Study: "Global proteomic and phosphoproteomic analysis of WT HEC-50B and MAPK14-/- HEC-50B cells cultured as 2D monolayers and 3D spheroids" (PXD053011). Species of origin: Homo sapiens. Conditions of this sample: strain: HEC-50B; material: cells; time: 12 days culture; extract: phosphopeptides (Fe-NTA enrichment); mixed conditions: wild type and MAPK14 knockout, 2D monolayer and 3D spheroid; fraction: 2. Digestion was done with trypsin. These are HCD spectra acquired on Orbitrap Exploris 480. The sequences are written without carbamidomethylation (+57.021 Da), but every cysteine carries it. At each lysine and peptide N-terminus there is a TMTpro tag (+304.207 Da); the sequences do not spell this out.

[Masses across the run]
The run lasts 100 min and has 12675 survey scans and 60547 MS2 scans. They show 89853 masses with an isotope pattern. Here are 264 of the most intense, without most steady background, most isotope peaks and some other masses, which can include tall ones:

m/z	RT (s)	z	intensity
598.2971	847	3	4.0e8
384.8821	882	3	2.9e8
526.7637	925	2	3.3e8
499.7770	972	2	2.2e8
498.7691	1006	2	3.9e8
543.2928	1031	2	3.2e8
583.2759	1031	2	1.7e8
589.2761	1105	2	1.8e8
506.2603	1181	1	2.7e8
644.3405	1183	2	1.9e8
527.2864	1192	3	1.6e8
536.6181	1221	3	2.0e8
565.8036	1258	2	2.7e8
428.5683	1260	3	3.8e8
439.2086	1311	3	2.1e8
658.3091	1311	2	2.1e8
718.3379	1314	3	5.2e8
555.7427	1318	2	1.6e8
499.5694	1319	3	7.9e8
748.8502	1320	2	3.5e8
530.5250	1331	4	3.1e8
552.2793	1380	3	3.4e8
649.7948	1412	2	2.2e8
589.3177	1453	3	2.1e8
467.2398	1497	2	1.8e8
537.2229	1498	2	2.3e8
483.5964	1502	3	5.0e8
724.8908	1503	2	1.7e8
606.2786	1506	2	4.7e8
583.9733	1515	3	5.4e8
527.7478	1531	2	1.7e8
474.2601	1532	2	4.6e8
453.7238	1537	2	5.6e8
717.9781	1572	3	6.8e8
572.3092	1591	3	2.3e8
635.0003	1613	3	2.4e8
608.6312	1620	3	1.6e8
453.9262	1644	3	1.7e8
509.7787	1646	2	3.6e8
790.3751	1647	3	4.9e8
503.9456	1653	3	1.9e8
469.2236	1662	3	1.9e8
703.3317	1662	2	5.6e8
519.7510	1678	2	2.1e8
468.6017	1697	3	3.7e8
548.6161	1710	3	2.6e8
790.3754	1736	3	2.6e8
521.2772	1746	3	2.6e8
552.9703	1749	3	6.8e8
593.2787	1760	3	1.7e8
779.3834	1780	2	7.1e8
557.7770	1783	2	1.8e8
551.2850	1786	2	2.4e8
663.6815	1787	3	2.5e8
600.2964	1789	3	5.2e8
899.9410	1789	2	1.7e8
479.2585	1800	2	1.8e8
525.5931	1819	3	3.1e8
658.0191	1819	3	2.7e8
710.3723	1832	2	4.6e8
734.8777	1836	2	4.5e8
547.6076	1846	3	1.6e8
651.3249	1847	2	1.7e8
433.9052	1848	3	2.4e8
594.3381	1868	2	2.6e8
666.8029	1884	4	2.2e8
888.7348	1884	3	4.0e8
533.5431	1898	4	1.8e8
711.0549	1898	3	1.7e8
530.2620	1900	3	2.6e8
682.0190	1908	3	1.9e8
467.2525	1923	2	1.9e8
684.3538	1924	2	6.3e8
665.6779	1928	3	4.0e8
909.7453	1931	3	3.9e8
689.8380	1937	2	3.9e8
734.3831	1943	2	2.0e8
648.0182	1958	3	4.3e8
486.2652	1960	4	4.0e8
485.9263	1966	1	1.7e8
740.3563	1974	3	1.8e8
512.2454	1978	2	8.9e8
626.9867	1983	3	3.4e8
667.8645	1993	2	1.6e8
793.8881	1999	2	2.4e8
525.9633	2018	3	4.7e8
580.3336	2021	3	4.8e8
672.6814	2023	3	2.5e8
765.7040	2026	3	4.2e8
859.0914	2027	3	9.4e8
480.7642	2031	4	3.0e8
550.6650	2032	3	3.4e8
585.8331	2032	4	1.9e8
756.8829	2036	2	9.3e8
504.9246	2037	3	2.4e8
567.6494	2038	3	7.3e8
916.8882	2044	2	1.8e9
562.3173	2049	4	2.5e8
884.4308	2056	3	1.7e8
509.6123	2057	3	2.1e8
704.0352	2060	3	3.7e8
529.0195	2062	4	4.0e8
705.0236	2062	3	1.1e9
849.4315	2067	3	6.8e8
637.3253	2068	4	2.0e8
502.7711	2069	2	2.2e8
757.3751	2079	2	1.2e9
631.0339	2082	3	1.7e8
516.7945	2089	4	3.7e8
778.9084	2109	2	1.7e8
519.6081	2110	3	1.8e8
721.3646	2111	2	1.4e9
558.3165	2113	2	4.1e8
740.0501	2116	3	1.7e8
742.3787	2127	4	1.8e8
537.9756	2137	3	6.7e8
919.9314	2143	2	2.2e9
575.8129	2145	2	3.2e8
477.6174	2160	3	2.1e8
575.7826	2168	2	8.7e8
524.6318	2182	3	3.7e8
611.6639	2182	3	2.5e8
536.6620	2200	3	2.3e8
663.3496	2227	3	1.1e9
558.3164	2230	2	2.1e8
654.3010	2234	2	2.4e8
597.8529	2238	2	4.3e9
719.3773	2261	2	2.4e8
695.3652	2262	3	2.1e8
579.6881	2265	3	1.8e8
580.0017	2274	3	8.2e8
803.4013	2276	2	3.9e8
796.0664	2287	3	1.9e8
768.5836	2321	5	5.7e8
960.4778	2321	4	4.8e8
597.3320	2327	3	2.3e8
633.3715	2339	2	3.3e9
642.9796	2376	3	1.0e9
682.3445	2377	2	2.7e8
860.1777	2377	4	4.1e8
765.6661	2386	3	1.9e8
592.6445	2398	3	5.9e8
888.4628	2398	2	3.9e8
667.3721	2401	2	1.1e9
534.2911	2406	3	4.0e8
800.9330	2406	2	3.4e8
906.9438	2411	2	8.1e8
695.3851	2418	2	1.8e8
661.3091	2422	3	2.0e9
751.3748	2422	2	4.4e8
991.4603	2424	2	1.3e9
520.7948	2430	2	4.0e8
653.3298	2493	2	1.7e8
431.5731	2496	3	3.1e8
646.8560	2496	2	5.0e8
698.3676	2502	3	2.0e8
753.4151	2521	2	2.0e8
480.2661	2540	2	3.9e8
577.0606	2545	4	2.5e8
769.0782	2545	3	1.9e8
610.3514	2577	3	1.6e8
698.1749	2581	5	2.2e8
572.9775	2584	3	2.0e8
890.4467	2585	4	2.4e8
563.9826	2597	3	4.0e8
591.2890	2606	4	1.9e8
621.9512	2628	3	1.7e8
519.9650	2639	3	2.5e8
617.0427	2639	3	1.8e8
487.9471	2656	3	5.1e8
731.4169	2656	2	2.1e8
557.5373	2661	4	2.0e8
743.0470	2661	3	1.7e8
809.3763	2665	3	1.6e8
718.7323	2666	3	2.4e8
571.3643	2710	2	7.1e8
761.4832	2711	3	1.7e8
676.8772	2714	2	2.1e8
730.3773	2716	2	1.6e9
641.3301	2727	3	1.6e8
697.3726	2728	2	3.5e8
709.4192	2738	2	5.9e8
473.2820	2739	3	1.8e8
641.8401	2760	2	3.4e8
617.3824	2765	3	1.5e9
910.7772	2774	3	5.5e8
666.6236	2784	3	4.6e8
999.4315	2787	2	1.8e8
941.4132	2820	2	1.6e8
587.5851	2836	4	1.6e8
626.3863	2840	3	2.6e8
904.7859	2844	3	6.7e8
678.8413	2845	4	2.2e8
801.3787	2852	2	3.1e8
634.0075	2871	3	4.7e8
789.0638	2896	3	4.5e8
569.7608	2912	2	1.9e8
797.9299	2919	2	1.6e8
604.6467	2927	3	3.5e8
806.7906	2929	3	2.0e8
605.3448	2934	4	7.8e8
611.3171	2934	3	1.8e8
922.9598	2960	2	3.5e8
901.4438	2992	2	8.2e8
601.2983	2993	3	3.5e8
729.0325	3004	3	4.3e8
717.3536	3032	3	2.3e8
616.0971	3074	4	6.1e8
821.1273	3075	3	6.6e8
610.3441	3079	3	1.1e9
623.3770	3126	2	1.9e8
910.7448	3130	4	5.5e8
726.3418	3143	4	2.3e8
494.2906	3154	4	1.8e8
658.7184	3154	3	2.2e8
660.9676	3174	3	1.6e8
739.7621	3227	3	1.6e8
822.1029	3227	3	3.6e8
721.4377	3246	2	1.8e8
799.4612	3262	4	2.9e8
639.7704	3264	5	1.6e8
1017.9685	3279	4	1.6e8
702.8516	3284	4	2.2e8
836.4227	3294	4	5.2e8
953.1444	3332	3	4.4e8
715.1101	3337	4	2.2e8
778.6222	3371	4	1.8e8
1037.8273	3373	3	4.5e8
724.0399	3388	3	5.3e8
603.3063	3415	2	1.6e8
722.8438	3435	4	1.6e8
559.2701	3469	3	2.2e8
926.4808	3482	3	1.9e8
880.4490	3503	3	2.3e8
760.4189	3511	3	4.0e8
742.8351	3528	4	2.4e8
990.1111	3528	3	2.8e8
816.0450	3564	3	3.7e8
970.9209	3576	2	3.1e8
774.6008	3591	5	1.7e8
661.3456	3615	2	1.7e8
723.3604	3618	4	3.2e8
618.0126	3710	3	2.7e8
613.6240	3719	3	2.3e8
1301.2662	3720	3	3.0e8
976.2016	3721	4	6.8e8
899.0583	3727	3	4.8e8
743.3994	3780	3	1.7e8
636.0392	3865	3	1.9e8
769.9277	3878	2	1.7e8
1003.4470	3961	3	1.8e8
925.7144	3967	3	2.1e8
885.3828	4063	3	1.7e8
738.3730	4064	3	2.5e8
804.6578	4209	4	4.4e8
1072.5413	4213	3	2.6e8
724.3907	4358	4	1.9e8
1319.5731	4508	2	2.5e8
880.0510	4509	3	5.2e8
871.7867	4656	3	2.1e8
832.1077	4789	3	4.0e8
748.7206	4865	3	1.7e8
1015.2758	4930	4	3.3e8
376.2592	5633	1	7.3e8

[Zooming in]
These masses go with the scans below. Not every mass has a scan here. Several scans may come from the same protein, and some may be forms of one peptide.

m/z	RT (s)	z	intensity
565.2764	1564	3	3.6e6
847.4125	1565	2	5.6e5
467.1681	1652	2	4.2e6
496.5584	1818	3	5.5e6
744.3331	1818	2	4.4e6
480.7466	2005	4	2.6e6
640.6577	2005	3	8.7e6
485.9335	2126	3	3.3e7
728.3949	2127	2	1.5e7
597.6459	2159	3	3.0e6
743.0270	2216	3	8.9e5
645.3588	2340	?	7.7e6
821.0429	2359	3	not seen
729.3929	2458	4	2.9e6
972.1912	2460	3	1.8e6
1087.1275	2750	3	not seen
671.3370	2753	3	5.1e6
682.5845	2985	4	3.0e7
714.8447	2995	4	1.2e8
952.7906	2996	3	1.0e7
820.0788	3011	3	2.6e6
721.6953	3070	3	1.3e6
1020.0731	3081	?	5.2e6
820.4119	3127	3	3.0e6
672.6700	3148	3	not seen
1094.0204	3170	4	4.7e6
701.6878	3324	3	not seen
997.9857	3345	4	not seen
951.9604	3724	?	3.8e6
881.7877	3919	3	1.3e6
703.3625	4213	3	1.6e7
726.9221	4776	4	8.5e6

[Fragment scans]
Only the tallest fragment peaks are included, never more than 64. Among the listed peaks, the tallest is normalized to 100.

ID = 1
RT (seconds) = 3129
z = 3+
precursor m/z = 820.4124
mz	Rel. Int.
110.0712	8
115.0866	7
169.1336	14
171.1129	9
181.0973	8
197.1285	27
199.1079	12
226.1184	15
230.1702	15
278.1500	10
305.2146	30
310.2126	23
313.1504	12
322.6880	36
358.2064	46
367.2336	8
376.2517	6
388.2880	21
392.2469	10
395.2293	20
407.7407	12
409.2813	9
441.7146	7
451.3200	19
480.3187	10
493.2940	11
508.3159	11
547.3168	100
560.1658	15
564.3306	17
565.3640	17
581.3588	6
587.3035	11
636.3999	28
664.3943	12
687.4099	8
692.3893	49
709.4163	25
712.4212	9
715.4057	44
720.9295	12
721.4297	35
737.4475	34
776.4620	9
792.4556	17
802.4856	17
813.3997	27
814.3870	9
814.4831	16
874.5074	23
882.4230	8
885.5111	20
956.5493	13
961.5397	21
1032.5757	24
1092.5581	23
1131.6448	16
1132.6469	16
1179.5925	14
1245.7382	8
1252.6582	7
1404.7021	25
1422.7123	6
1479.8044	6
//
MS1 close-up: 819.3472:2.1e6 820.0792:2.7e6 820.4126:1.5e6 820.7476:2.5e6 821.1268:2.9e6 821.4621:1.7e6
Best hit: AGNPAVAAPQSPLS[Phospho]PEGAHFR as its M+1 isotope - high, 99%
From: Isoform 2 of Retinol-binding protein 1 (RBP1, P09455-2) (or a close relative)
Peaks accounted for: imm H at 110.0712 | whole tag at 305.2146 | int PQS at 313.1504 | b1 at 376.2517 | y8-H3PO4^2 at 441.7146 | b3 at 547.3168 | y5 at 587.3035 | a5 at 687.4099 | b5 at 715.4057 | y7 at 813.3997 | y8-H3PO4 at 882.4230 | b7 at 885.5111 | b8 at 956.5493 | y10-H3PO4 at 1092.5581 | y11-H3PO4 at 1179.5925 | y13-H3PO4 at 1404.7021

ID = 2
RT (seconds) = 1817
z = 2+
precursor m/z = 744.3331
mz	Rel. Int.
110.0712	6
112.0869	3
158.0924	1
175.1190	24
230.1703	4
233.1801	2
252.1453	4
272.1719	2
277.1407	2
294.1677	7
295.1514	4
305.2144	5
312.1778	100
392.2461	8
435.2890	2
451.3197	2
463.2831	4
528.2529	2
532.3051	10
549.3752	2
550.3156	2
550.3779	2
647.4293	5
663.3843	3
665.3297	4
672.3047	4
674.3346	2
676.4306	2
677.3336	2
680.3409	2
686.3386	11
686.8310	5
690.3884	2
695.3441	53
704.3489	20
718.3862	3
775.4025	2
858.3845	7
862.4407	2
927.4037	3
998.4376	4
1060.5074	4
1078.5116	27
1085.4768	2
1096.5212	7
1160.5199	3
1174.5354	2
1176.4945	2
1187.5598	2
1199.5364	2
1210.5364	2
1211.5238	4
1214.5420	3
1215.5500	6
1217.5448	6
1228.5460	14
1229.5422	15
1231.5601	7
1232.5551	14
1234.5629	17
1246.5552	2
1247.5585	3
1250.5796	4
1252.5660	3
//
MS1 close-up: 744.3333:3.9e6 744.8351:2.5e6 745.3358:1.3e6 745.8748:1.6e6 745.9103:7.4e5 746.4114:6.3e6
Best hit: SAS[Phospho]WGSTDHR - high, 99%
From: Protein FAM117A (FAM117A, Q9C073)
Peaks accounted for: imm H at 110.0712 | imm R-NH3 at 112.0869 | y1-NH3 at 158.0924 | y1 at 175.1190 | y2-H2O at 294.1677 | y2-NH3 at 295.1514 | whole tag at 305.2144 | y2 at 312.1778 | b1 at 392.2461 | a2 at 435.2890 | b2 at 463.2831 | y4 at 528.2529 | b3-H3PO4 at 532.3051 | y6 at 672.3047 | p-H3PO4^2 at 695.3441 | b4-H3PO4 at 718.3862 | b5-H3PO4 at 775.4025 | y7 at 858.3845 | b6-H3PO4 at 862.4407 | y8-H3PO4 at 927.4037 | y9-H3PO4 at 998.4376 | b8-H3PO4 at 1078.5116 | b8 at 1176.4945

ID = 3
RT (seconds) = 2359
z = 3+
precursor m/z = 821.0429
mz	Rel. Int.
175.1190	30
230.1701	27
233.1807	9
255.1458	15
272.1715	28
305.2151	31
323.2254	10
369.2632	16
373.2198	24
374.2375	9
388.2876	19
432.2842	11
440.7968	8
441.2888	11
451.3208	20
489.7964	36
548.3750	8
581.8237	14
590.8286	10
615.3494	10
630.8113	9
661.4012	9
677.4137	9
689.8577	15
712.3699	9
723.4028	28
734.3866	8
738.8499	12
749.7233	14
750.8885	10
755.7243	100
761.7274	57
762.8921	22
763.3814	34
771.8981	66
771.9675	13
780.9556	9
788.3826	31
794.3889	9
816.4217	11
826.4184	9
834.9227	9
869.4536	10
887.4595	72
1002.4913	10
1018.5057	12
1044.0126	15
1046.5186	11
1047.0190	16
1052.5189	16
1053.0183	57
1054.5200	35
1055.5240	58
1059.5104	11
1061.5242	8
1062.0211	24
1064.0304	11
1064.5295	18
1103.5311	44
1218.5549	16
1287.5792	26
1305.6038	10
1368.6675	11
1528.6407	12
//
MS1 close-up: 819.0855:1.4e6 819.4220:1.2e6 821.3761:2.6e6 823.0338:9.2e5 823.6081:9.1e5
Best hit: KGS[Phospho]DS[Phospho]DTDASNLETPR - high, 99%
From: Transcription factor Sp9 (SP9, P0CG40)
Peaks accounted for: y1 at 175.1190 | y2-NH3 at 255.1458 | y2 at 272.1715 | whole tag at 305.2151 | b1^2 at 369.2632 | y3 at 373.2198 | b3-H3PO4^2 at 432.2842 | b4-H3PO4^2 at 489.7964 | y5 at 615.3494 | b6-H3PO4^2 at 630.8113 | y6-NH3 at 712.3699 | b8-H3PO4^2 at 738.8499 | p-H3PO4^3 at 788.3826 | y7 at 816.4217 | y8-H2O at 869.4536 | y8 at 887.4595 | y9 at 1002.4913 | y10 at 1103.5311 | y11 at 1218.5549 | y12-H3PO4 at 1287.5792

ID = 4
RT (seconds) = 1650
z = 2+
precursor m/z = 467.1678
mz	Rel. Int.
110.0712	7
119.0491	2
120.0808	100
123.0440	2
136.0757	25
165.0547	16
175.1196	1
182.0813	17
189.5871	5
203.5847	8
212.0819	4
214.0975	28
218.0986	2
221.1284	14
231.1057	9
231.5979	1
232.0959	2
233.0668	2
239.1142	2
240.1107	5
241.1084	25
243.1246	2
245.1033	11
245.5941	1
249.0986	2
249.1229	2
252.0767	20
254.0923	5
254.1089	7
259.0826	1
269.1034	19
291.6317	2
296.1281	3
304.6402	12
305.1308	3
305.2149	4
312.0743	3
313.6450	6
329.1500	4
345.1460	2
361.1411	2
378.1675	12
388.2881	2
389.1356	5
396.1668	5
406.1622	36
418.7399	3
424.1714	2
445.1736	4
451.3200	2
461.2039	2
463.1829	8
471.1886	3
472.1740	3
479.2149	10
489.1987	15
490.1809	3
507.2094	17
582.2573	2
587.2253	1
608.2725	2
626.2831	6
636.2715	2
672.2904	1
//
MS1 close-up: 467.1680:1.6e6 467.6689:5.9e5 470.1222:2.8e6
Best hit: unidentified

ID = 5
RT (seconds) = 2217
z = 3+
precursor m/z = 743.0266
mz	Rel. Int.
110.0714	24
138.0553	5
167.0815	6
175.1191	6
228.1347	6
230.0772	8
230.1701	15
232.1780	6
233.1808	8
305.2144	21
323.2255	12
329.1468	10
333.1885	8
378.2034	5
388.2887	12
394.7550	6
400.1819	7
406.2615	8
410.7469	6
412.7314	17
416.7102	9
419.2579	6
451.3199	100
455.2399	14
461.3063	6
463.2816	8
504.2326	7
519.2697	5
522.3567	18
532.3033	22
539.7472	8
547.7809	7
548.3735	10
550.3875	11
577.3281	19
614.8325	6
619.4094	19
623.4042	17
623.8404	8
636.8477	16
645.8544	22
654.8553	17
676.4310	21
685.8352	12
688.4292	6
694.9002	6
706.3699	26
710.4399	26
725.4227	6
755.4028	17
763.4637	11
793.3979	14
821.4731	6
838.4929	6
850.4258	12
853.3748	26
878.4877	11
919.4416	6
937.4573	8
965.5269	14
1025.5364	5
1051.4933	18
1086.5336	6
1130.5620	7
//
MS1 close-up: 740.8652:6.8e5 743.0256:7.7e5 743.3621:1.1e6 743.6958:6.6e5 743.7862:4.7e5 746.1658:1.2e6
Best hit: TGNESGSNLSDSGS[Phospho]VK - fairly high, 95%
From: CAP-Gly domain-containing linker protein 2 (CLIP2, Q9UDT6)
Peaks accounted for: whole tag at 305.2144 | b1 at 406.2615 | y1 at 451.3199 | b2 at 463.2816 | y2 at 550.3875 | b3 at 577.3281 | y3-H3PO4 at 619.4094 | y4-H3PO4 at 676.4310 | b4 at 706.3699 | y5-H3PO4 at 763.4637 | b5 at 793.3979 | b6 at 850.4258 | y6-H3PO4 at 878.4877 | b7-H2O at 919.4416 | b7 at 937.4573 | y7-H3PO4 at 965.5269 | b8 at 1051.4933

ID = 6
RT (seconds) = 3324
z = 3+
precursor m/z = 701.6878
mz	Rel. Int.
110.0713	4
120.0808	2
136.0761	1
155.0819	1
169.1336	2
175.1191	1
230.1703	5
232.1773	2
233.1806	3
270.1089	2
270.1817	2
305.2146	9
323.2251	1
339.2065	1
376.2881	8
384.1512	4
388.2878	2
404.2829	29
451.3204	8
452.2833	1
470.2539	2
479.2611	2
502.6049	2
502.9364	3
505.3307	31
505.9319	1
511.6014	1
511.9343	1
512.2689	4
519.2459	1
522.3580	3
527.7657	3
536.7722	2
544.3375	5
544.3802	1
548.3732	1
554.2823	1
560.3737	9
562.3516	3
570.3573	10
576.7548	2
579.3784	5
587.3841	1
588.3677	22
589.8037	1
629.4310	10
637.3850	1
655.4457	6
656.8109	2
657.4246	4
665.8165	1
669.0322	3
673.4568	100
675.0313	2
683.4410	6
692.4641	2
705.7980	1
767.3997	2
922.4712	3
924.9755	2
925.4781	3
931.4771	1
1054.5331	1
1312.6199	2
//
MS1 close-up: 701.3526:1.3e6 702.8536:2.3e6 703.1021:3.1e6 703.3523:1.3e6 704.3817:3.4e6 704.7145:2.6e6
Best hit: FRS[Phospho]FDDEEIQK as its M+1 isotope - fairly high, 90%
From: A-kinase anchor protein 8 (AKAP8, O43823)
Peaks accounted for: imm F at 120.0808 | whole tag at 305.2146 | b3-H3PO4^2 at 339.2065 | y1 at 451.3204 | b1 at 452.2833 | b5-H3PO4^2 at 470.2539 | b5^2 at 519.2459 | b6-H3PO4^2 at 527.7657 | y2-NH3 at 562.3516 | b6^2 at 576.7548 | y2 at 579.3784 | b8-H3PO4^2 at 656.8109 | y3 at 692.4641 | b8^2 at 705.7980 | b6-H3PO4 at 1054.5331 | b8-H3PO4 at 1312.6199

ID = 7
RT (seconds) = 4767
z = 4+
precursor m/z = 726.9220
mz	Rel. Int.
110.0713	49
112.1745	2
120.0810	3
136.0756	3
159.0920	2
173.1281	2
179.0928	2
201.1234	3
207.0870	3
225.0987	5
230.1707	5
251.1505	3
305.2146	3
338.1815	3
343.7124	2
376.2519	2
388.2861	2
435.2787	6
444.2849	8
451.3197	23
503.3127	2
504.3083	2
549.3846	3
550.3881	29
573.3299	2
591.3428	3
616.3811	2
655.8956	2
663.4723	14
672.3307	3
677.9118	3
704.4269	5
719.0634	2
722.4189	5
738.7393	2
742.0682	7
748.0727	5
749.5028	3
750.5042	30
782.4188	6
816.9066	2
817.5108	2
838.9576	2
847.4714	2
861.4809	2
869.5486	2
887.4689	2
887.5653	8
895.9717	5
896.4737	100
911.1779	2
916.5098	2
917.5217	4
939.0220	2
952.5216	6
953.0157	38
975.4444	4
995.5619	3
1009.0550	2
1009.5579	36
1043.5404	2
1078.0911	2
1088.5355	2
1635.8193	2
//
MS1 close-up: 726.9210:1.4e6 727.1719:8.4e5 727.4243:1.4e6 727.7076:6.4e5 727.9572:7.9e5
Best hit: AQSLLSTDREASIDILHSIVK - high, 99%
From: 26S proteasome non-ATPase regulatory subunit 11 (PSMD11, O00231)
Peaks accounted for: imm H at 110.0713 | int SL-CO at 173.1281 | int SL at 201.1234 | int HS-H2O at 207.0870 | int HS at 225.0987 | int LH at 251.1505 | whole tag at 305.2146 | int LHS at 338.1815 | b1 at 376.2519 | y5-H2O^2 at 435.2787 | y5^2 at 444.2849 | y1 at 451.3197 | b2 at 504.3083 | y2 at 550.3881 | b3-H2O at 573.3299 | b3 at 591.3428 | y3 at 663.4723 | b4 at 704.4269 | b17^3 at 719.0634 | p-H2O^4 at 722.4189 | b18^3 at 748.0727 | y4 at 750.5042 | b12^2 at 782.4188 | b5 at 817.5108 | b13^2 at 838.9576 | y5-H2O at 869.5486 | b14-H2O^2 at 887.4689 | y5 at 887.5653 | b14^2 at 896.4737 | b15^2 at 953.0157 | b16^2 at 1009.5579 | b17^2 at 1078.0911

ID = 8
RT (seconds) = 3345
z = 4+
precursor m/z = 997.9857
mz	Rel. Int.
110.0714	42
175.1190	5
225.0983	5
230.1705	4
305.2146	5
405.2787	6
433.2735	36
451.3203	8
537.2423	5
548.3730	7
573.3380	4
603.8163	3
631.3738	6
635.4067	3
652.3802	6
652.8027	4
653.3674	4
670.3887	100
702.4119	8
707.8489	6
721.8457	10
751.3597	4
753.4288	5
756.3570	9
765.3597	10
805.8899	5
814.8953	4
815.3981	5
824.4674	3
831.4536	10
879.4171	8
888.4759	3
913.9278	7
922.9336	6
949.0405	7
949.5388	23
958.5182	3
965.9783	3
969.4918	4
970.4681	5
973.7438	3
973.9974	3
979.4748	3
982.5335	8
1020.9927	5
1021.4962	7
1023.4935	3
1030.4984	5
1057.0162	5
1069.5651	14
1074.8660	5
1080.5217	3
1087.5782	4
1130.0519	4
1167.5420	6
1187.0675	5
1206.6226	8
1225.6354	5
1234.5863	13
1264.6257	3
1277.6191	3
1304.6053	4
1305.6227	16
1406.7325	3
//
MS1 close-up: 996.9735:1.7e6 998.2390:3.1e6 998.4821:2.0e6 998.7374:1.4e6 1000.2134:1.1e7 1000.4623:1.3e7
Best hit: QPTAEGSGSDAHSVESLTAQNLSLHSGTAT[Phospho]PPLTSR - high, 98%
From: CAP-Gly domain-containing linker protein 2 (CLIP2, Q9UDT6)
Peaks accounted for: imm H at 110.0714 | y1 at 175.1190 | int HS at 225.0983 | whole tag at 305.2146 | a1 at 405.2787 | b1 at 433.2735 | y5 at 573.3380 | y12-H3PO4^2 at 603.8163 | b3 at 631.3738 | y6-H2O at 652.3802 | y12^2 at 652.8027 | y6-NH3 at 653.3674 | y6 at 670.3887 | b4 at 702.4119 | b12^2 at 721.8457 | y7-H3PO4 at 753.4288 | b13-H2O^2 at 756.3570 | b13^2 at 765.3597 | b14-H2O^2 at 805.8899 | b14^2 at 814.8953 | b14^2+i at 815.3981 | y8-H3PO4 at 824.4674 | b5 at 831.4536 | b15^2 at 879.4171 | b6 at 888.4759 | b16-H2O^2 at 913.9278 | b16^2 at 922.9336 | y18^2 at 965.9783 | b17^2 at 979.4748 | y10-H3PO4 at 982.5335 | b18-H2O^2 at 1020.9927 | b18-H2O^2+i at 1021.4962 | y9 at 1023.4935 | y11-H3PO4 at 1069.5651 | y11 at 1167.5420 | y12-H3PO4 at 1206.6226 | b10 at 1234.5863 | b23-H2O^2 at 1277.6191 | y12 at 1304.6053 | b11 at 1305.6227 | y14-H3PO4 at 1406.7325

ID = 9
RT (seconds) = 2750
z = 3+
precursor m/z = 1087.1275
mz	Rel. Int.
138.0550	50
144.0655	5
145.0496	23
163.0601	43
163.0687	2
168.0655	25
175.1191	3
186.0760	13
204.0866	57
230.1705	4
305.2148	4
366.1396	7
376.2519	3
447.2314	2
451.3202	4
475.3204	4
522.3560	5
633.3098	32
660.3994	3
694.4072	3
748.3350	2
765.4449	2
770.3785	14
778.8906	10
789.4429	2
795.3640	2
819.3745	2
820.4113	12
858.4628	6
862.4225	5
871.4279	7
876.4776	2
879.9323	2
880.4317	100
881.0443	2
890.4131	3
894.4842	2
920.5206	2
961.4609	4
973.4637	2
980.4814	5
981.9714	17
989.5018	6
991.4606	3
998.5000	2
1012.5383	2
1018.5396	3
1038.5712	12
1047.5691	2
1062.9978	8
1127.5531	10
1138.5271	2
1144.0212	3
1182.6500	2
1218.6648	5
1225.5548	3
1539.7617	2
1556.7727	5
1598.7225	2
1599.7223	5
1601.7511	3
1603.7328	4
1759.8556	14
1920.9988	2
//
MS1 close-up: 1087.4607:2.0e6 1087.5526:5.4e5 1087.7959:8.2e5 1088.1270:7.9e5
Best hit: N[Glycan:HexNAc2Hex8]FTAADWGQSR - fairly high, 90%
From: Collagen alpha-1(VI) chain (COL6A1, P12109)
Peaks accounted for: HexNAc fragment at 138.0550 | HexNAc fragment at 144.0655 | HexNAc-2H2O at 168.0655 | y1 at 175.1191 | HexNAc-H2O at 186.0760 | HexNAc at 204.0866 | whole tag at 305.2148 | HexHexNAc at 366.1396 | y4 at 447.2314 | y5 at 633.3098 | y6 at 748.3350 | Y0^2 at 778.8906 | y7 at 819.3745 | Y1^2 at 880.4317 | y8 at 890.4131 | Y2^2 at 981.9714 | y9 at 991.4606 | Y3^2 at 1062.9978 | y10 at 1138.5271 | Y4^2 at 1144.0212 | Y0 at 1556.7727 | Y1 at 1759.8556

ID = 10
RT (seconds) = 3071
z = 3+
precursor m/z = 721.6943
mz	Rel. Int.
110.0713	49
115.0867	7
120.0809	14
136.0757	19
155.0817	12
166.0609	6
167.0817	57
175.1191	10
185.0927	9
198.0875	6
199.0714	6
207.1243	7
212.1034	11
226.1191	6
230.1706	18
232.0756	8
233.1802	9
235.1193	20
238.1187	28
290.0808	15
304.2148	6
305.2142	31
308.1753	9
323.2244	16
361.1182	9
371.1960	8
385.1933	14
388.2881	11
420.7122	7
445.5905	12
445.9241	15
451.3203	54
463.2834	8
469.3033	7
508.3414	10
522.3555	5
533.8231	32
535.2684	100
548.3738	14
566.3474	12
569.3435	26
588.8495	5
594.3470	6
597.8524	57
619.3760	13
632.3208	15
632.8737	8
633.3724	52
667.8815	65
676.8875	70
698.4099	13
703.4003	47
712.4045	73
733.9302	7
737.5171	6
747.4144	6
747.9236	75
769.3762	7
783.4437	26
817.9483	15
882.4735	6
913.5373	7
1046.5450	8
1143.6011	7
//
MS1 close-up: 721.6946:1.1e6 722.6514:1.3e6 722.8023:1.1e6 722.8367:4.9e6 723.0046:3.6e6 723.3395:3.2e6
Best hit: DDPHACYSTVFDK - high, 99%
From: Albumin (ALB, P02769, Bos taurus), a common contaminant
Peaks accounted for: imm H at 110.0713 | imm F at 120.0809 | imm Y at 136.0757 | whole tag at 305.2142 | b4^2 at 385.1933 | b5^2 at 420.7122 | y1 at 451.3203 | b2 at 535.2684 | y2 at 566.3474 | b3 at 632.3208 | b4 at 769.3762 | y5 at 913.5373

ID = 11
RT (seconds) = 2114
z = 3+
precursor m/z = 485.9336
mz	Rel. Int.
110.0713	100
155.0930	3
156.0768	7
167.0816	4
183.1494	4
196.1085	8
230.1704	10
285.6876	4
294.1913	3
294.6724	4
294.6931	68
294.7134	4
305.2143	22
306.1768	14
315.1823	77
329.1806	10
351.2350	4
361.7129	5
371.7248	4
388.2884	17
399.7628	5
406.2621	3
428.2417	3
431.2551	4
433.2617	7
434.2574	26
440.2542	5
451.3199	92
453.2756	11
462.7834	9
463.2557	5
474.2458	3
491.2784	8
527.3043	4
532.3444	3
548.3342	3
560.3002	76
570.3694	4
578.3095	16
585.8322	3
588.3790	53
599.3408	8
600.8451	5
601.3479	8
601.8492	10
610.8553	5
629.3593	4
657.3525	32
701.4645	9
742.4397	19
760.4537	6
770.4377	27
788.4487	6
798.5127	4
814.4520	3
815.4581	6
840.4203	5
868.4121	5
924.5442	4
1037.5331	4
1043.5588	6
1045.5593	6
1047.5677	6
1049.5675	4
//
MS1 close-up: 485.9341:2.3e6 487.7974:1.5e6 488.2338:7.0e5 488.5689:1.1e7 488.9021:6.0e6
Best hit: EGS[Phospho]PLHK - high, 99%
From: CAP-Gly domain-containing linker protein 2 (CLIP2, Q9UDT6)
Peaks accounted for: imm H at 110.0713 | y2^2 at 294.6931 | whole tag at 305.2143 | y3^2 at 351.2350 | y4^2 at 399.7628 | a1 at 406.2621 | b1 at 434.2574 | y1 at 451.3199 | p-H3PO4^3 at 453.2756 | y6-H3PO4^2 at 462.7834 | b2 at 491.2784 | b3-H3PO4 at 560.3002 | y2-H2O at 570.3694 | y2 at 588.3790 | b4-H3PO4 at 657.3525 | y3 at 701.4645 | b5-H3PO4 at 770.4377 | y4 at 798.5127 | a5 at 840.4203 | b5 at 868.4121

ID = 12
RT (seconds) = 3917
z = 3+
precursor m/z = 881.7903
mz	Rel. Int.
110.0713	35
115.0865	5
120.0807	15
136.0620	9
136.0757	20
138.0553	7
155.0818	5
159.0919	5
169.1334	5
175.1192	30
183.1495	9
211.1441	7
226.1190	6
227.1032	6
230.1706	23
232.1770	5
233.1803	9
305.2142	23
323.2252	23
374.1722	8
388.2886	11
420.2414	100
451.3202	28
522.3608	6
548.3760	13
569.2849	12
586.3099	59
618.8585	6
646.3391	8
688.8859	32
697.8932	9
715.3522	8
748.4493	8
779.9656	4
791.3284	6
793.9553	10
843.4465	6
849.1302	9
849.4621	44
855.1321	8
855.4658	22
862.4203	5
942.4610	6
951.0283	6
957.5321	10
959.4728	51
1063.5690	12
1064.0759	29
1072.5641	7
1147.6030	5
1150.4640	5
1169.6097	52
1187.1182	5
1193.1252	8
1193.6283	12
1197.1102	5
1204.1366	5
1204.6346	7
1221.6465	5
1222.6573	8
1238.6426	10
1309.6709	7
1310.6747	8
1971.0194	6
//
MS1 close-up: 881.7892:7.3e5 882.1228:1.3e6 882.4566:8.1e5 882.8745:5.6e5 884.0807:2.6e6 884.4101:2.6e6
Best hit: DPEASKAS[Phospho]PLPFEPWQR - high, 99%
From: Protein FAM117A (FAM117A, Q9C073)
Peaks accounted for: imm F at 120.0807 | imm W at 159.0919 | y1 at 175.1192 | int PL-CO at 183.1495 | int PL at 211.1441 | int PE at 227.1032 | whole tag at 305.2142 | int PFE at 374.1722 | b1 at 420.2414 | y4-NH3 at 569.2849 | y4 at 586.3099 | b6^2 at 618.8585 | b3 at 646.3391 | b8-H3PO4^2 at 688.8859 | y5 at 715.3522 | b10-H3PO4^2 at 793.9553 | p-H3PO4^3 at 849.1302 | y6 at 862.4203 | y7 at 959.4728 | y16-H3PO4^2 at 1063.5690 | y16-H3PO4^2+i at 1064.0759 | y8 at 1072.5641 | y9 at 1169.6097 | y10-H3PO4 at 1238.6426 | y11-H3PO4 at 1309.6709 | y11-H3PO4+i at 1310.6747

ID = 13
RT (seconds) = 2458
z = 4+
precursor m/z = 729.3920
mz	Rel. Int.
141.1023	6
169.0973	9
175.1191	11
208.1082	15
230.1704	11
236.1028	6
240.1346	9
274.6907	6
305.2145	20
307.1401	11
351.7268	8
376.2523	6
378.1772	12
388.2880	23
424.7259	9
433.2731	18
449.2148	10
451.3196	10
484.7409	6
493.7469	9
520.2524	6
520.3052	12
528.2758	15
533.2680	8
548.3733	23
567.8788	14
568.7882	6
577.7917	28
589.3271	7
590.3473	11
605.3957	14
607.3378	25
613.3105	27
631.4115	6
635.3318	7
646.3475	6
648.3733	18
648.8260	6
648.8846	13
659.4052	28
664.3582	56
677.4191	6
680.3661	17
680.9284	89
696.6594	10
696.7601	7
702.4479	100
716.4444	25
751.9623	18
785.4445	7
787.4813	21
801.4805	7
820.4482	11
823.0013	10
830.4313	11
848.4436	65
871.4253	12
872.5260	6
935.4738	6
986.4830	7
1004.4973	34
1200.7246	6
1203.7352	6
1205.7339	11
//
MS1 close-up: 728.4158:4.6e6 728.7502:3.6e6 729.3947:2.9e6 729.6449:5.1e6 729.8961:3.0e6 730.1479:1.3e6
Best hit: QSSGPSSS[Phospho]PAAAAAPEKPGPK - high, 98%
From: CAP-Gly domain-containing linker protein 2 (CLIP2, Q9UDT6)
Peaks accounted for: int PA-CO at 141.1023 | int PA at 169.0973 | int PAA at 240.1346 | y2^2 at 274.6907 | whole tag at 305.2145 | y4^2 at 351.7268 | b1 at 433.2731 | y1 at 451.3196 | b2 at 520.3052 | y2 at 548.3733 | y5^2 at 567.8788 | b3-H2O at 589.3271 | y3 at 605.3957 | b3 at 607.3378 | b4-H2O at 646.3475 | int PEK at 659.4052 | b4 at 664.3582 | y7^2 at 680.9284 | y4 at 702.4479 | y8^2 at 716.4444 | y9^2 at 751.9623 | y10^2 at 787.4813 | a6 at 820.4482 | y11^2 at 823.0013 | b6-H2O at 830.4313 | b6 at 848.4436 | b7 at 935.4738 | b8-H3PO4 at 1004.4973

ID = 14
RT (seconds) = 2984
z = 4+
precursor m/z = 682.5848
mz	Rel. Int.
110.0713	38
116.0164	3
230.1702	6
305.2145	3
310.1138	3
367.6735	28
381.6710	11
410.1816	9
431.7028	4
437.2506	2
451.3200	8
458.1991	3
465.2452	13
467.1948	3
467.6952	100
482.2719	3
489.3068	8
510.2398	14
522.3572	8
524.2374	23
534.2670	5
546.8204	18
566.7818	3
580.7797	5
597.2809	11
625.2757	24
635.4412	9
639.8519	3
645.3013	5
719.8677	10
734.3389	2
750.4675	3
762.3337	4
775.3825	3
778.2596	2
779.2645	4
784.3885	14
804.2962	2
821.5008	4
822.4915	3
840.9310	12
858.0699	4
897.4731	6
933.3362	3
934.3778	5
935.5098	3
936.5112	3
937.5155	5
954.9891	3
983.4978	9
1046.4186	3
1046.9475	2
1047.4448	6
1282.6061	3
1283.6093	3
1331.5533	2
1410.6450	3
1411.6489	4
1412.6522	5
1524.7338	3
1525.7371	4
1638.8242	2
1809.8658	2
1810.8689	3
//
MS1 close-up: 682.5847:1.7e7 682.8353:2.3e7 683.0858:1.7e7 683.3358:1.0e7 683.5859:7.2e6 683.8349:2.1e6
Best hit: CCHGDLLECADDRADLAK - high, 99%
From: Albumin (ALB, P02769, Bos taurus), a common contaminant
Peaks accounted for: imm H at 110.0713 | whole tag at 305.2145 | int HGD at 310.1138 | b3^2 at 381.6710 | b4^2 at 410.1816 | a1 at 437.2506 | y1 at 451.3200 | int ADDR at 458.1991 | b1 at 465.2452 | b5^2 at 467.6952 | y6^2 at 489.3068 | y2 at 522.3572 | b6^2 at 524.2374 | y7^2 at 546.8204 | b7^2 at 580.7797 | a2 at 597.2809 | b2 at 625.2757 | y3 at 635.4412 | y9^2 at 639.8519 | b8^2 at 645.3013 | y10^2 at 719.8677 | a3 at 734.3389 | y4 at 750.4675 | b3 at 762.3337 | y11-H2O^2 at 775.3825 | y11^2 at 784.3885 | y5 at 821.5008 | y12^2 at 840.9310 | y13^2 at 897.4731 | b5 at 934.3778 | y14^2 at 954.9891 | y15^2 at 983.4978 | b15^2 at 1046.9475

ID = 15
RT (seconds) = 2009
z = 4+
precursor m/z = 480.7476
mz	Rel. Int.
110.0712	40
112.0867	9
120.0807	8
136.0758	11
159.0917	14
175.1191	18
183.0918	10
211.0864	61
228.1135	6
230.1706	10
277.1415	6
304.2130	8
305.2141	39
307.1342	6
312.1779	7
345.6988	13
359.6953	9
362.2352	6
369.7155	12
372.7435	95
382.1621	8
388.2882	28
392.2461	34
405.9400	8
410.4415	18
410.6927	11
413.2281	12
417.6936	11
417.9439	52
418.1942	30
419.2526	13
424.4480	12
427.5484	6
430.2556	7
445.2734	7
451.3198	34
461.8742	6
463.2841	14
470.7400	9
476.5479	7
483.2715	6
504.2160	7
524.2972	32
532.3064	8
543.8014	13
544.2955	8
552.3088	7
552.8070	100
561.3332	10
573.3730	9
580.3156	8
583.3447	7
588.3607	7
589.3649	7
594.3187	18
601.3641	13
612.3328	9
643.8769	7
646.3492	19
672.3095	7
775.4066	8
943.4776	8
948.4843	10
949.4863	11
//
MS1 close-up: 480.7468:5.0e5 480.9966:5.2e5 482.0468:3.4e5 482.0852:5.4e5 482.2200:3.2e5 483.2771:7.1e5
Best hit: SAS[Phospho]WGSTDHRK - high, 98%
From: Protein FAM117A (FAM117A, Q9C073)
Peaks accounted for: imm H at 110.0712 | imm R-NH3 at 112.0867 | imm W at 159.0917 | y2^2 at 304.2130 | whole tag at 305.2141 | y3^2 at 372.7435 | b1 at 392.2461 | y4^2 at 430.2556 | b2-H2O at 445.2734 | y1 at 451.3198 | b2 at 463.2841 | y6^2 at 524.2972 | b3-H3PO4 at 532.3064 | y7-H2O^2 at 543.8014 | y7-NH3^2 at 544.2955 | y7^2 at 552.8070 | b5-H3PO4 at 775.4066

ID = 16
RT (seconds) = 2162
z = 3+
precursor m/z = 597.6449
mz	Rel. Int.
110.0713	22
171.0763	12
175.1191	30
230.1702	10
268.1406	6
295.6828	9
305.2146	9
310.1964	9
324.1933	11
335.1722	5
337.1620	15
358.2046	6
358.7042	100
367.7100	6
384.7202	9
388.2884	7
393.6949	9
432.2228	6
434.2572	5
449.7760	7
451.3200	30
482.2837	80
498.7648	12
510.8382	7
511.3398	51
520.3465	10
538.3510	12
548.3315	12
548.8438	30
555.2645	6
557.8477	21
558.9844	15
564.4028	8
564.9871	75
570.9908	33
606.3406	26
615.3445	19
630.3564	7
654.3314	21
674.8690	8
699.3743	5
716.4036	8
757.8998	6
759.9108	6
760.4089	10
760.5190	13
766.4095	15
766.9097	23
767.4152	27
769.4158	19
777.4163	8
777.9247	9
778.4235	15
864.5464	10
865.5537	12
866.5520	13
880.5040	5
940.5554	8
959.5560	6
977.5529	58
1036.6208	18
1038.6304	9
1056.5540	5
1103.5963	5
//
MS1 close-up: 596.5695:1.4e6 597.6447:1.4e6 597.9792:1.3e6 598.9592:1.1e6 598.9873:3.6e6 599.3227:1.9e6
Best hit: ERGS[Phospho]PLLGDHAVR - high, 99%
From: Protein FAM117A (FAM117A, Q9C073)
Peaks accounted for: imm H at 110.0713 | y1 at 175.1191 | b2^2 at 295.6828 | whole tag at 305.2146 | b3^2 at 324.1933 | b4-H3PO4^2 at 358.7042 | b1 at 434.2572 | y4 at 482.2837 | p-H3PO4^3 at 564.9871 | b9-H3PO4^2 at 606.3406 | b3-NH3 at 630.3564 | y6 at 654.3314 | b10-H3PO4^2 at 674.8690 | b4-H3PO4 at 716.4036 | y7 at 767.4152 | y8 at 880.5040 | y9 at 977.5529 | y11-H3PO4 at 1103.5963

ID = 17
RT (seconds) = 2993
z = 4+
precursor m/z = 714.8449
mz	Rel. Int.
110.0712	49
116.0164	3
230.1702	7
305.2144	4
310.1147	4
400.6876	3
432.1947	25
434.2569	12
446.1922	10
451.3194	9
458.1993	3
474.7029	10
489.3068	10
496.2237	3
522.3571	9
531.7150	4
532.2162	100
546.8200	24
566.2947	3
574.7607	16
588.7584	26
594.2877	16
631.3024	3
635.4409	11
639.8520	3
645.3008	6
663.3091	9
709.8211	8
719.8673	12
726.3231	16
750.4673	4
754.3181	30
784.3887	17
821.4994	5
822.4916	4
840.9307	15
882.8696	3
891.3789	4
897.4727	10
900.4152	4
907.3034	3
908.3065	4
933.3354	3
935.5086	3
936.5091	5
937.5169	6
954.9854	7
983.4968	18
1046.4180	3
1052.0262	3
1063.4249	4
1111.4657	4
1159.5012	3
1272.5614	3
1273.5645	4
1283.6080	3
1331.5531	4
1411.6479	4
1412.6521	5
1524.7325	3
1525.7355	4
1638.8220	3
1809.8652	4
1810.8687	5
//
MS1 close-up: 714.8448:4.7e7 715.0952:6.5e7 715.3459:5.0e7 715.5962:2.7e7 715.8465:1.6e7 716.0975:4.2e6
Relative to scan 14, this peptide measures about 129.04 Da heavier. The peaks in common include that scan's y7^2, y9^2, y10^2, y11^2, y12^2, y13^2, y14^2 and y15^2. Moved by the same mass, divided by the ion's charge: scan 14's b1 to 594.2877 (b2 here), b2 to 754.3181 (b3 here), b3 to 891.3789 (b4 here), b3^2 to 446.1922 (b4^2 here), b4^2 to 474.7029 (b5^2 here).
Best hit: ECCHGDLLECADDRADLAK - high, 99%
From: Albumin (ALB, P02769, Bos taurus), a common contaminant
Peaks accounted for: imm H at 110.0712 | whole tag at 305.2144 | int HGD at 310.1147 | b1 at 434.2569 | b4^2 at 446.1922 | y1 at 451.3194 | int ADDR at 458.1993 | b5^2 at 474.7029 | y6^2 at 489.3068 | y2 at 522.3571 | b6^2 at 532.2162 | y7^2 at 546.8200 | a2 at 566.2947 | b7^2 at 588.7584 | b2 at 594.2877 | y3 at 635.4409 | y9^2 at 639.8520 | b8^2 at 645.3008 | b9^2 at 709.8211 | y10^2 at 719.8673 | a3 at 726.3231 | y4 at 750.4673 | b3 at 754.3181 | y11^2 at 784.3887 | y5 at 821.4994 | y12^2 at 840.9307 | b12^2 at 882.8696 | b4 at 891.3789 | y13^2 at 897.4727 | y14^2 at 954.9854 | y15^2 at 983.4968 | y16^2 at 1052.0262 | b6 at 1063.4249 | b16^2 at 1111.4657 | b17-NH3^2 at 1159.5012

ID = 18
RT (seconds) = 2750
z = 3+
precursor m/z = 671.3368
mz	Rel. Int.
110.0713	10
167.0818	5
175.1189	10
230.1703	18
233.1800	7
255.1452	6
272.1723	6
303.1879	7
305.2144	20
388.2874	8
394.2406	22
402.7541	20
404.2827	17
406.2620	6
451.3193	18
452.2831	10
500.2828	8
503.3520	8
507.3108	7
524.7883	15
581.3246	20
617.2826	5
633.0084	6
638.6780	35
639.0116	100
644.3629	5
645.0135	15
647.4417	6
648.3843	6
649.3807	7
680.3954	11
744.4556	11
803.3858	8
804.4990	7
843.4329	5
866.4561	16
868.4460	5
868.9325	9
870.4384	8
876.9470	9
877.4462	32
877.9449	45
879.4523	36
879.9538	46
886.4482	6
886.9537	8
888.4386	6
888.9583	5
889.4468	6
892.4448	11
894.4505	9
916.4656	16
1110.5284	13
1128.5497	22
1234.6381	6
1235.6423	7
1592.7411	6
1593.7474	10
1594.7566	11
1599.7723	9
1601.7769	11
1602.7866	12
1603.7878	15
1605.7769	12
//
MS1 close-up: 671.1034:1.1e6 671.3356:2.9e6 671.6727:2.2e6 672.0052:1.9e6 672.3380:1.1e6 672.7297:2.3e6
Best hit: FEVADEDKQS[Phospho]R - high, 99%
From: Transmembrane protein 134 (TMEM134, Q9H6X4)
Peaks accounted for: y1 at 175.1189 | whole tag at 305.2144 | y4-H3PO4^2 at 402.7541 | b1 at 452.2831 | y6-H3PO4^2 at 524.7883 | b2 at 581.3246 | p-H3PO4^3 at 638.6780 | b3 at 680.3954 | y4-H3PO4 at 804.4990 | b5 at 866.4561 | b7 at 1110.5284 | y8-H3PO4 at 1234.6381 | y8-H3PO4+i at 1235.6423

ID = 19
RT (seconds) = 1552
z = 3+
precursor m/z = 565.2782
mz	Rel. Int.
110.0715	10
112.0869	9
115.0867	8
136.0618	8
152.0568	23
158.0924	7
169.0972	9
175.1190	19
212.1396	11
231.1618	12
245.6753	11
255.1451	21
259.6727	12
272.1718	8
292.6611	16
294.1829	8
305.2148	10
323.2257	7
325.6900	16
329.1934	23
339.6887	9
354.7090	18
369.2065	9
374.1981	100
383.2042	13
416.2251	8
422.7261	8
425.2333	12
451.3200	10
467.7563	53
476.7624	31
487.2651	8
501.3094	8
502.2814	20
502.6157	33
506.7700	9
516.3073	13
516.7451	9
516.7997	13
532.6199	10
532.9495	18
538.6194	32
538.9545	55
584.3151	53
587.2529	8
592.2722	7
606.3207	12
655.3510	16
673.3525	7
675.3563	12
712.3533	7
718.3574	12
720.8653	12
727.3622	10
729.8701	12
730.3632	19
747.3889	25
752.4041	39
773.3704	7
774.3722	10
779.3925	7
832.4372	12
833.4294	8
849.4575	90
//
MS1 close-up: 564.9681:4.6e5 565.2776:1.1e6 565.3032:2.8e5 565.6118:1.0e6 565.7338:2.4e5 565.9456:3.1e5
Best hit: RGCS[Phospho]PPAPAGSPR - high, 99%
From: Protein FAM117A (FAM117A, Q9C073)
Peaks accounted for: imm R-NH3 at 112.0869 | y1-NH3 at 158.0924 | int PA at 169.0972 | y1 at 175.1190 | b1^2 at 231.1618 | y2-NH3 at 255.1451 | b2^2 at 259.6727 | y2 at 272.1718 | y6^2 at 292.6611 | whole tag at 305.2148 | b3^2 at 339.6887 | b4-H3PO4^2 at 374.1981 | y4 at 416.2251 | b5-H3PO4^2 at 422.7261 | y9^2 at 425.2333 | y5 at 487.2651 | b2-NH3 at 501.3094 | b7-H3PO4^2 at 506.7700 | p-H3PO4^3 at 532.6199 | p-H3PO4^3+i at 532.9495 | y6 at 584.3151 | y7 at 655.3510 | b4-H3PO4 at 747.3889 | y8 at 752.4041 | y9-NH3 at 832.4372 | y9 at 849.4575

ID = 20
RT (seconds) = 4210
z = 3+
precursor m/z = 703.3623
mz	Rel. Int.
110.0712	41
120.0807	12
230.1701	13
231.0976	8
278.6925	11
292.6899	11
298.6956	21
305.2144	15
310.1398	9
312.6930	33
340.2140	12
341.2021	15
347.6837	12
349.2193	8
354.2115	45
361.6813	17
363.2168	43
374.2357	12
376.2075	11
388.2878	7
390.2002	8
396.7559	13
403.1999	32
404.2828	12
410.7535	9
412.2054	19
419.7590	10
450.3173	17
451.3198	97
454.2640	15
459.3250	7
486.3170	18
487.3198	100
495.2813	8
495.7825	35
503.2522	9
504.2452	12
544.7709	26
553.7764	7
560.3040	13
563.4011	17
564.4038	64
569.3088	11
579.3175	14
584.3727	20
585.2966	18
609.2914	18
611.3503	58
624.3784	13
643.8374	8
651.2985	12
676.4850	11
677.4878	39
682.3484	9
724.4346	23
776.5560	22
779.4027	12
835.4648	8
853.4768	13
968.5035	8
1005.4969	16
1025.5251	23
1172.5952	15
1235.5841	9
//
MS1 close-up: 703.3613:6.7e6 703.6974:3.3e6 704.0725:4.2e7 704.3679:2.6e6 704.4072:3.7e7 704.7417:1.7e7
Best hit: S[Phospho]LHTLFGDELCK - high, 99%
From: Albumin (ALB, P02769, Bos taurus), a common contaminant
Peaks accounted for: imm H at 110.0712 | imm F at 120.0807 | whole tag at 305.2144 | b3-H3PO4^2 at 312.6930 | y3-NH3^2 at 354.2115 | b3^2 at 361.6813 | b4-H3PO4^2 at 363.2168 | b4-H2O^2 at 403.1999 | b4^2 at 412.2054 | b5-H3PO4^2 at 419.7590 | y1 at 451.3198 | b2-H3PO4 at 487.3198 | b8-H3PO4^2 at 579.3175 | b2 at 585.2966 | y2 at 611.3503 | b3-H3PO4 at 624.3784 | b9-H3PO4^2 at 643.8374 | y3 at 724.4346 | y4-H2O at 835.4648 | y4 at 853.4768 | y5 at 968.5035 | y6 at 1025.5251 | y7 at 1172.5952

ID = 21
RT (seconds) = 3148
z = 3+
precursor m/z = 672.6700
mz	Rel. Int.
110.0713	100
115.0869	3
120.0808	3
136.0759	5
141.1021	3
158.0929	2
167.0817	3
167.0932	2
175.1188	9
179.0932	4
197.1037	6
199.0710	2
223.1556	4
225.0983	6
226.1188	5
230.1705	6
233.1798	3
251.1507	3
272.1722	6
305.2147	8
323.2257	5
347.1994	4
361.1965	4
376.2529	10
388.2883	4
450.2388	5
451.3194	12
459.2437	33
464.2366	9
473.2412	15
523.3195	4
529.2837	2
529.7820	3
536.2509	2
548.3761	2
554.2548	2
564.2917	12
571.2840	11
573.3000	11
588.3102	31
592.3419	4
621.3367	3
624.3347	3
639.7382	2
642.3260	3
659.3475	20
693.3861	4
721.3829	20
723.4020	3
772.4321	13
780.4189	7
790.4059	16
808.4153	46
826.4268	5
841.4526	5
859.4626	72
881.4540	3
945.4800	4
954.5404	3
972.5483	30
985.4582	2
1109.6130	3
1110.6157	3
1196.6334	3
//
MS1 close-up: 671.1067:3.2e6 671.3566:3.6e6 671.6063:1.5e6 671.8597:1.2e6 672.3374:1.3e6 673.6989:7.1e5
Best hit: AFS[Phospho]ESHISLAPQSTR as its M+1 isotope - high, 98%
From: Protein Shroom4 (SHROOM4, Q9ULL8)
Peaks accounted for: imm H at 110.0713 | imm F at 120.0808 | y1-NH3 at 158.0929 | y1 at 175.1188 | int SH-CO at 197.1037 | int HI-CO at 223.1556 | int SH at 225.0983 | int PQ at 226.1188 | int HI at 251.1507 | whole tag at 305.2147 | b1 at 376.2529 | b2 at 523.3195 | b7-H3PO4^2 at 529.7820 | y5-NH3 at 571.2840 | b8-H3PO4^2 at 573.3000 | y5 at 588.3102 | b3-H3PO4 at 592.3419 | y6-NH3 at 642.3260 | y6 at 659.3475 | b4-H3PO4 at 721.3829 | y7 at 772.4321 | b5-H3PO4 at 808.4153 | y8-H2O at 841.4526 | y8 at 859.4626 | b6-H3PO4 at 945.4800 | y9-H2O at 954.5404 | y9 at 972.5483 | y10 at 1109.6130 | y10+i at 1110.6157 | y11 at 1196.6334

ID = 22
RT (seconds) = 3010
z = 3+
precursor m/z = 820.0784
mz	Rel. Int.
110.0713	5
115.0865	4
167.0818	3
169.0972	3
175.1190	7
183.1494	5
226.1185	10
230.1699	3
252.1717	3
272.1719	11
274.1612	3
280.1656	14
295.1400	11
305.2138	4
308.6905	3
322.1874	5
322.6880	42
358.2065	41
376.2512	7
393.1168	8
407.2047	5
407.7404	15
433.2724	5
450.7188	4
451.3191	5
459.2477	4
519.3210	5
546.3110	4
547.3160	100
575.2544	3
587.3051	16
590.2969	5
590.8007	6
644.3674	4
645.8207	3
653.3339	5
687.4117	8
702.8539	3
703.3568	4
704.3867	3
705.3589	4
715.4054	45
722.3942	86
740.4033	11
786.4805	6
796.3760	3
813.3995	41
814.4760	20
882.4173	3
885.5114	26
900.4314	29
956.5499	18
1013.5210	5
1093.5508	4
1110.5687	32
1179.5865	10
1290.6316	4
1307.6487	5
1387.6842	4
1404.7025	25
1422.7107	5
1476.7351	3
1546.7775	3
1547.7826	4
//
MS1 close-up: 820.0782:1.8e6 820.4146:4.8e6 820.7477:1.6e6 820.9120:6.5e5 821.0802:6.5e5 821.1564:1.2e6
Best hit: AGNPAVAAPQS[Phospho]PLSPEGAHFR - high, 99%
From: Isoform 2 of Retinol-binding protein 1 (RBP1, P09455-2) (or a close relative)
Peaks accounted for: imm H at 110.0713 | int PA at 169.0972 | y1 at 175.1190 | int PQ at 226.1185 | whole tag at 305.2138 | y2 at 322.1874 | b1 at 376.2512 | int PQS[Phospho] at 393.1168 | y7^2 at 407.2047 | b2 at 433.2724 | y8^2 at 450.7188 | y3 at 459.2477 | a3 at 519.3210 | b3 at 547.3160 | y5 at 587.3051 | y11-H3PO4^2 at 590.2969 | y11-H3PO4^2+i at 590.8007 | b4 at 644.3674 | a5 at 687.4117 | y13-H3PO4^2 at 702.8539 | y13-H3PO4^2+i at 703.3568 | b5 at 715.4054 | a6 at 786.4805 | y7-NH3 at 796.3760 | y7 at 813.3995 | b6 at 814.4760 | y8-H2O at 882.4173 | b7 at 885.5114 | y8 at 900.4314 | b8 at 956.5499 | y9 at 1013.5210 | y10-NH3 at 1093.5508 | y10 at 1110.5687 | y11-H3PO4 at 1179.5865 | y12-H3PO4 at 1307.6487 | y13-H3PO4 at 1404.7025 | y15-H3PO4 at 1546.7775 | y15-H3PO4+i at 1547.7826

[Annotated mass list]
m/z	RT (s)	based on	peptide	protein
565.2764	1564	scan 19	RGCS[Phospho]PPAPAGSPR	FAM117A
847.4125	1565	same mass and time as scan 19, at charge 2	RGCS[Phospho]PPAPAGSPR	FAM117A
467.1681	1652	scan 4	unknown	-
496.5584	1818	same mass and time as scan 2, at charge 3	SAS[Phospho]WGSTDHR	FAM117A
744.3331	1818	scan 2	SAS[Phospho]WGSTDHR	FAM117A
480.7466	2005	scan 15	SAS[Phospho]WGSTDHRK	FAM117A
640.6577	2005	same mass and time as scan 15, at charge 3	SAS[Phospho]WGSTDHRK	FAM117A
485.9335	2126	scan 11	EGS[Phospho]PLHK	CLIP2
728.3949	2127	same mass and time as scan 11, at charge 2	EGS[Phospho]PLHK	CLIP2
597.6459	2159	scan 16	ERGS[Phospho]PLLGDHAVR	FAM117A
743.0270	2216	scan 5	TGNESGSNLSDSGS[Phospho]VK	CLIP2
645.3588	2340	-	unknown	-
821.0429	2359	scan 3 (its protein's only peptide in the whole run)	KGS[Phospho]DS[Phospho]DTDASNLETPR	SP9 (rests on one peptide)
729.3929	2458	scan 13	QSSGPSSS[Phospho]PAAAAAPEKPGPK	CLIP2
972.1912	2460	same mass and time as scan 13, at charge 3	QSSGPSSS[Phospho]PAAAAAPEKPGPK	CLIP2
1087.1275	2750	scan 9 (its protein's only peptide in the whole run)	N[Glycan:HexNAc2Hex8]FTAADWGQSR	COL6A1 (rests on one peptide)
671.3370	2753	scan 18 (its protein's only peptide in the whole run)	FEVADEDKQS[Phospho]R	TMEM134 (rests on one peptide)
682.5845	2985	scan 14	CCHGDLLECADDRADLAK	ALB of Bos taurus, a contaminant
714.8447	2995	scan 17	ECCHGDLLECADDRADLAK	ALB of Bos taurus, a contaminant
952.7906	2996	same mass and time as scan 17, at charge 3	ECCHGDLLECADDRADLAK	ALB of Bos taurus, a contaminant
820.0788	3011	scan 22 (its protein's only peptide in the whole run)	AGNPAVAAPQS[Phospho]PLSPEGAHFR	RBP1 (or a close relative) (rests on one peptide)
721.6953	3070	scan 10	DDPHACYSTVFDK	ALB of Bos taurus, a contaminant
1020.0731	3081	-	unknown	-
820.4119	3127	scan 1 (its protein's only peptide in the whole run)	AGNPAVAAPQSPLS[Phospho]PEGAHFR as its M+1 isotope	RBP1 (or a close relative) (rests on one peptide)
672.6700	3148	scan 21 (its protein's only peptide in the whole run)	AFS[Phospho]ESHISLAPQSTR as its M+1 isotope	SHROOM4 (rests on one peptide)
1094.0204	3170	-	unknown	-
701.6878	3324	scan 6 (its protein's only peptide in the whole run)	FRS[Phospho]FDDEEIQK as its M+1 isotope	AKAP8 (rests on one peptide)
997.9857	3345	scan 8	QPTAEGSGSDAHSVESLTAQNLSLHSGTAT[Phospho]PPLTSR	CLIP2
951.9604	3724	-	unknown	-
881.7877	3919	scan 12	DPEASKAS[Phospho]PLPFEPWQR	FAM117A
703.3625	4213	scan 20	S[Phospho]LHTLFGDELCK	ALB of Bos taurus, a contaminant
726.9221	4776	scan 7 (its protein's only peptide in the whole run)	AQSLLSTDREASIDILHSIVK	PSMD11 (rests on one peptide)

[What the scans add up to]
- Scans 2, 12, 15, 16 and 19: 5 peptides of Protein FAM117A (FAM117A, Q9C073). These scans cover residues 26-38, 143-153, 175-187 and 421-437 of its 453 residues.
- Scans 5, 8, 11 and 13: 4 peptides of CAP-Gly domain-containing linker protein 2 (CLIP2, Q9UDT6). These scans cover residues 40-67, 148-183 and 198-213 of its 1046 residues.
- Scans 10, 14, 17 and 20: 4 peptides of Albumin (ALB, P02769, Bos taurus), a common contaminant. These scans cover residues 89-100, 267-285 and 387-399 of its 607 residues.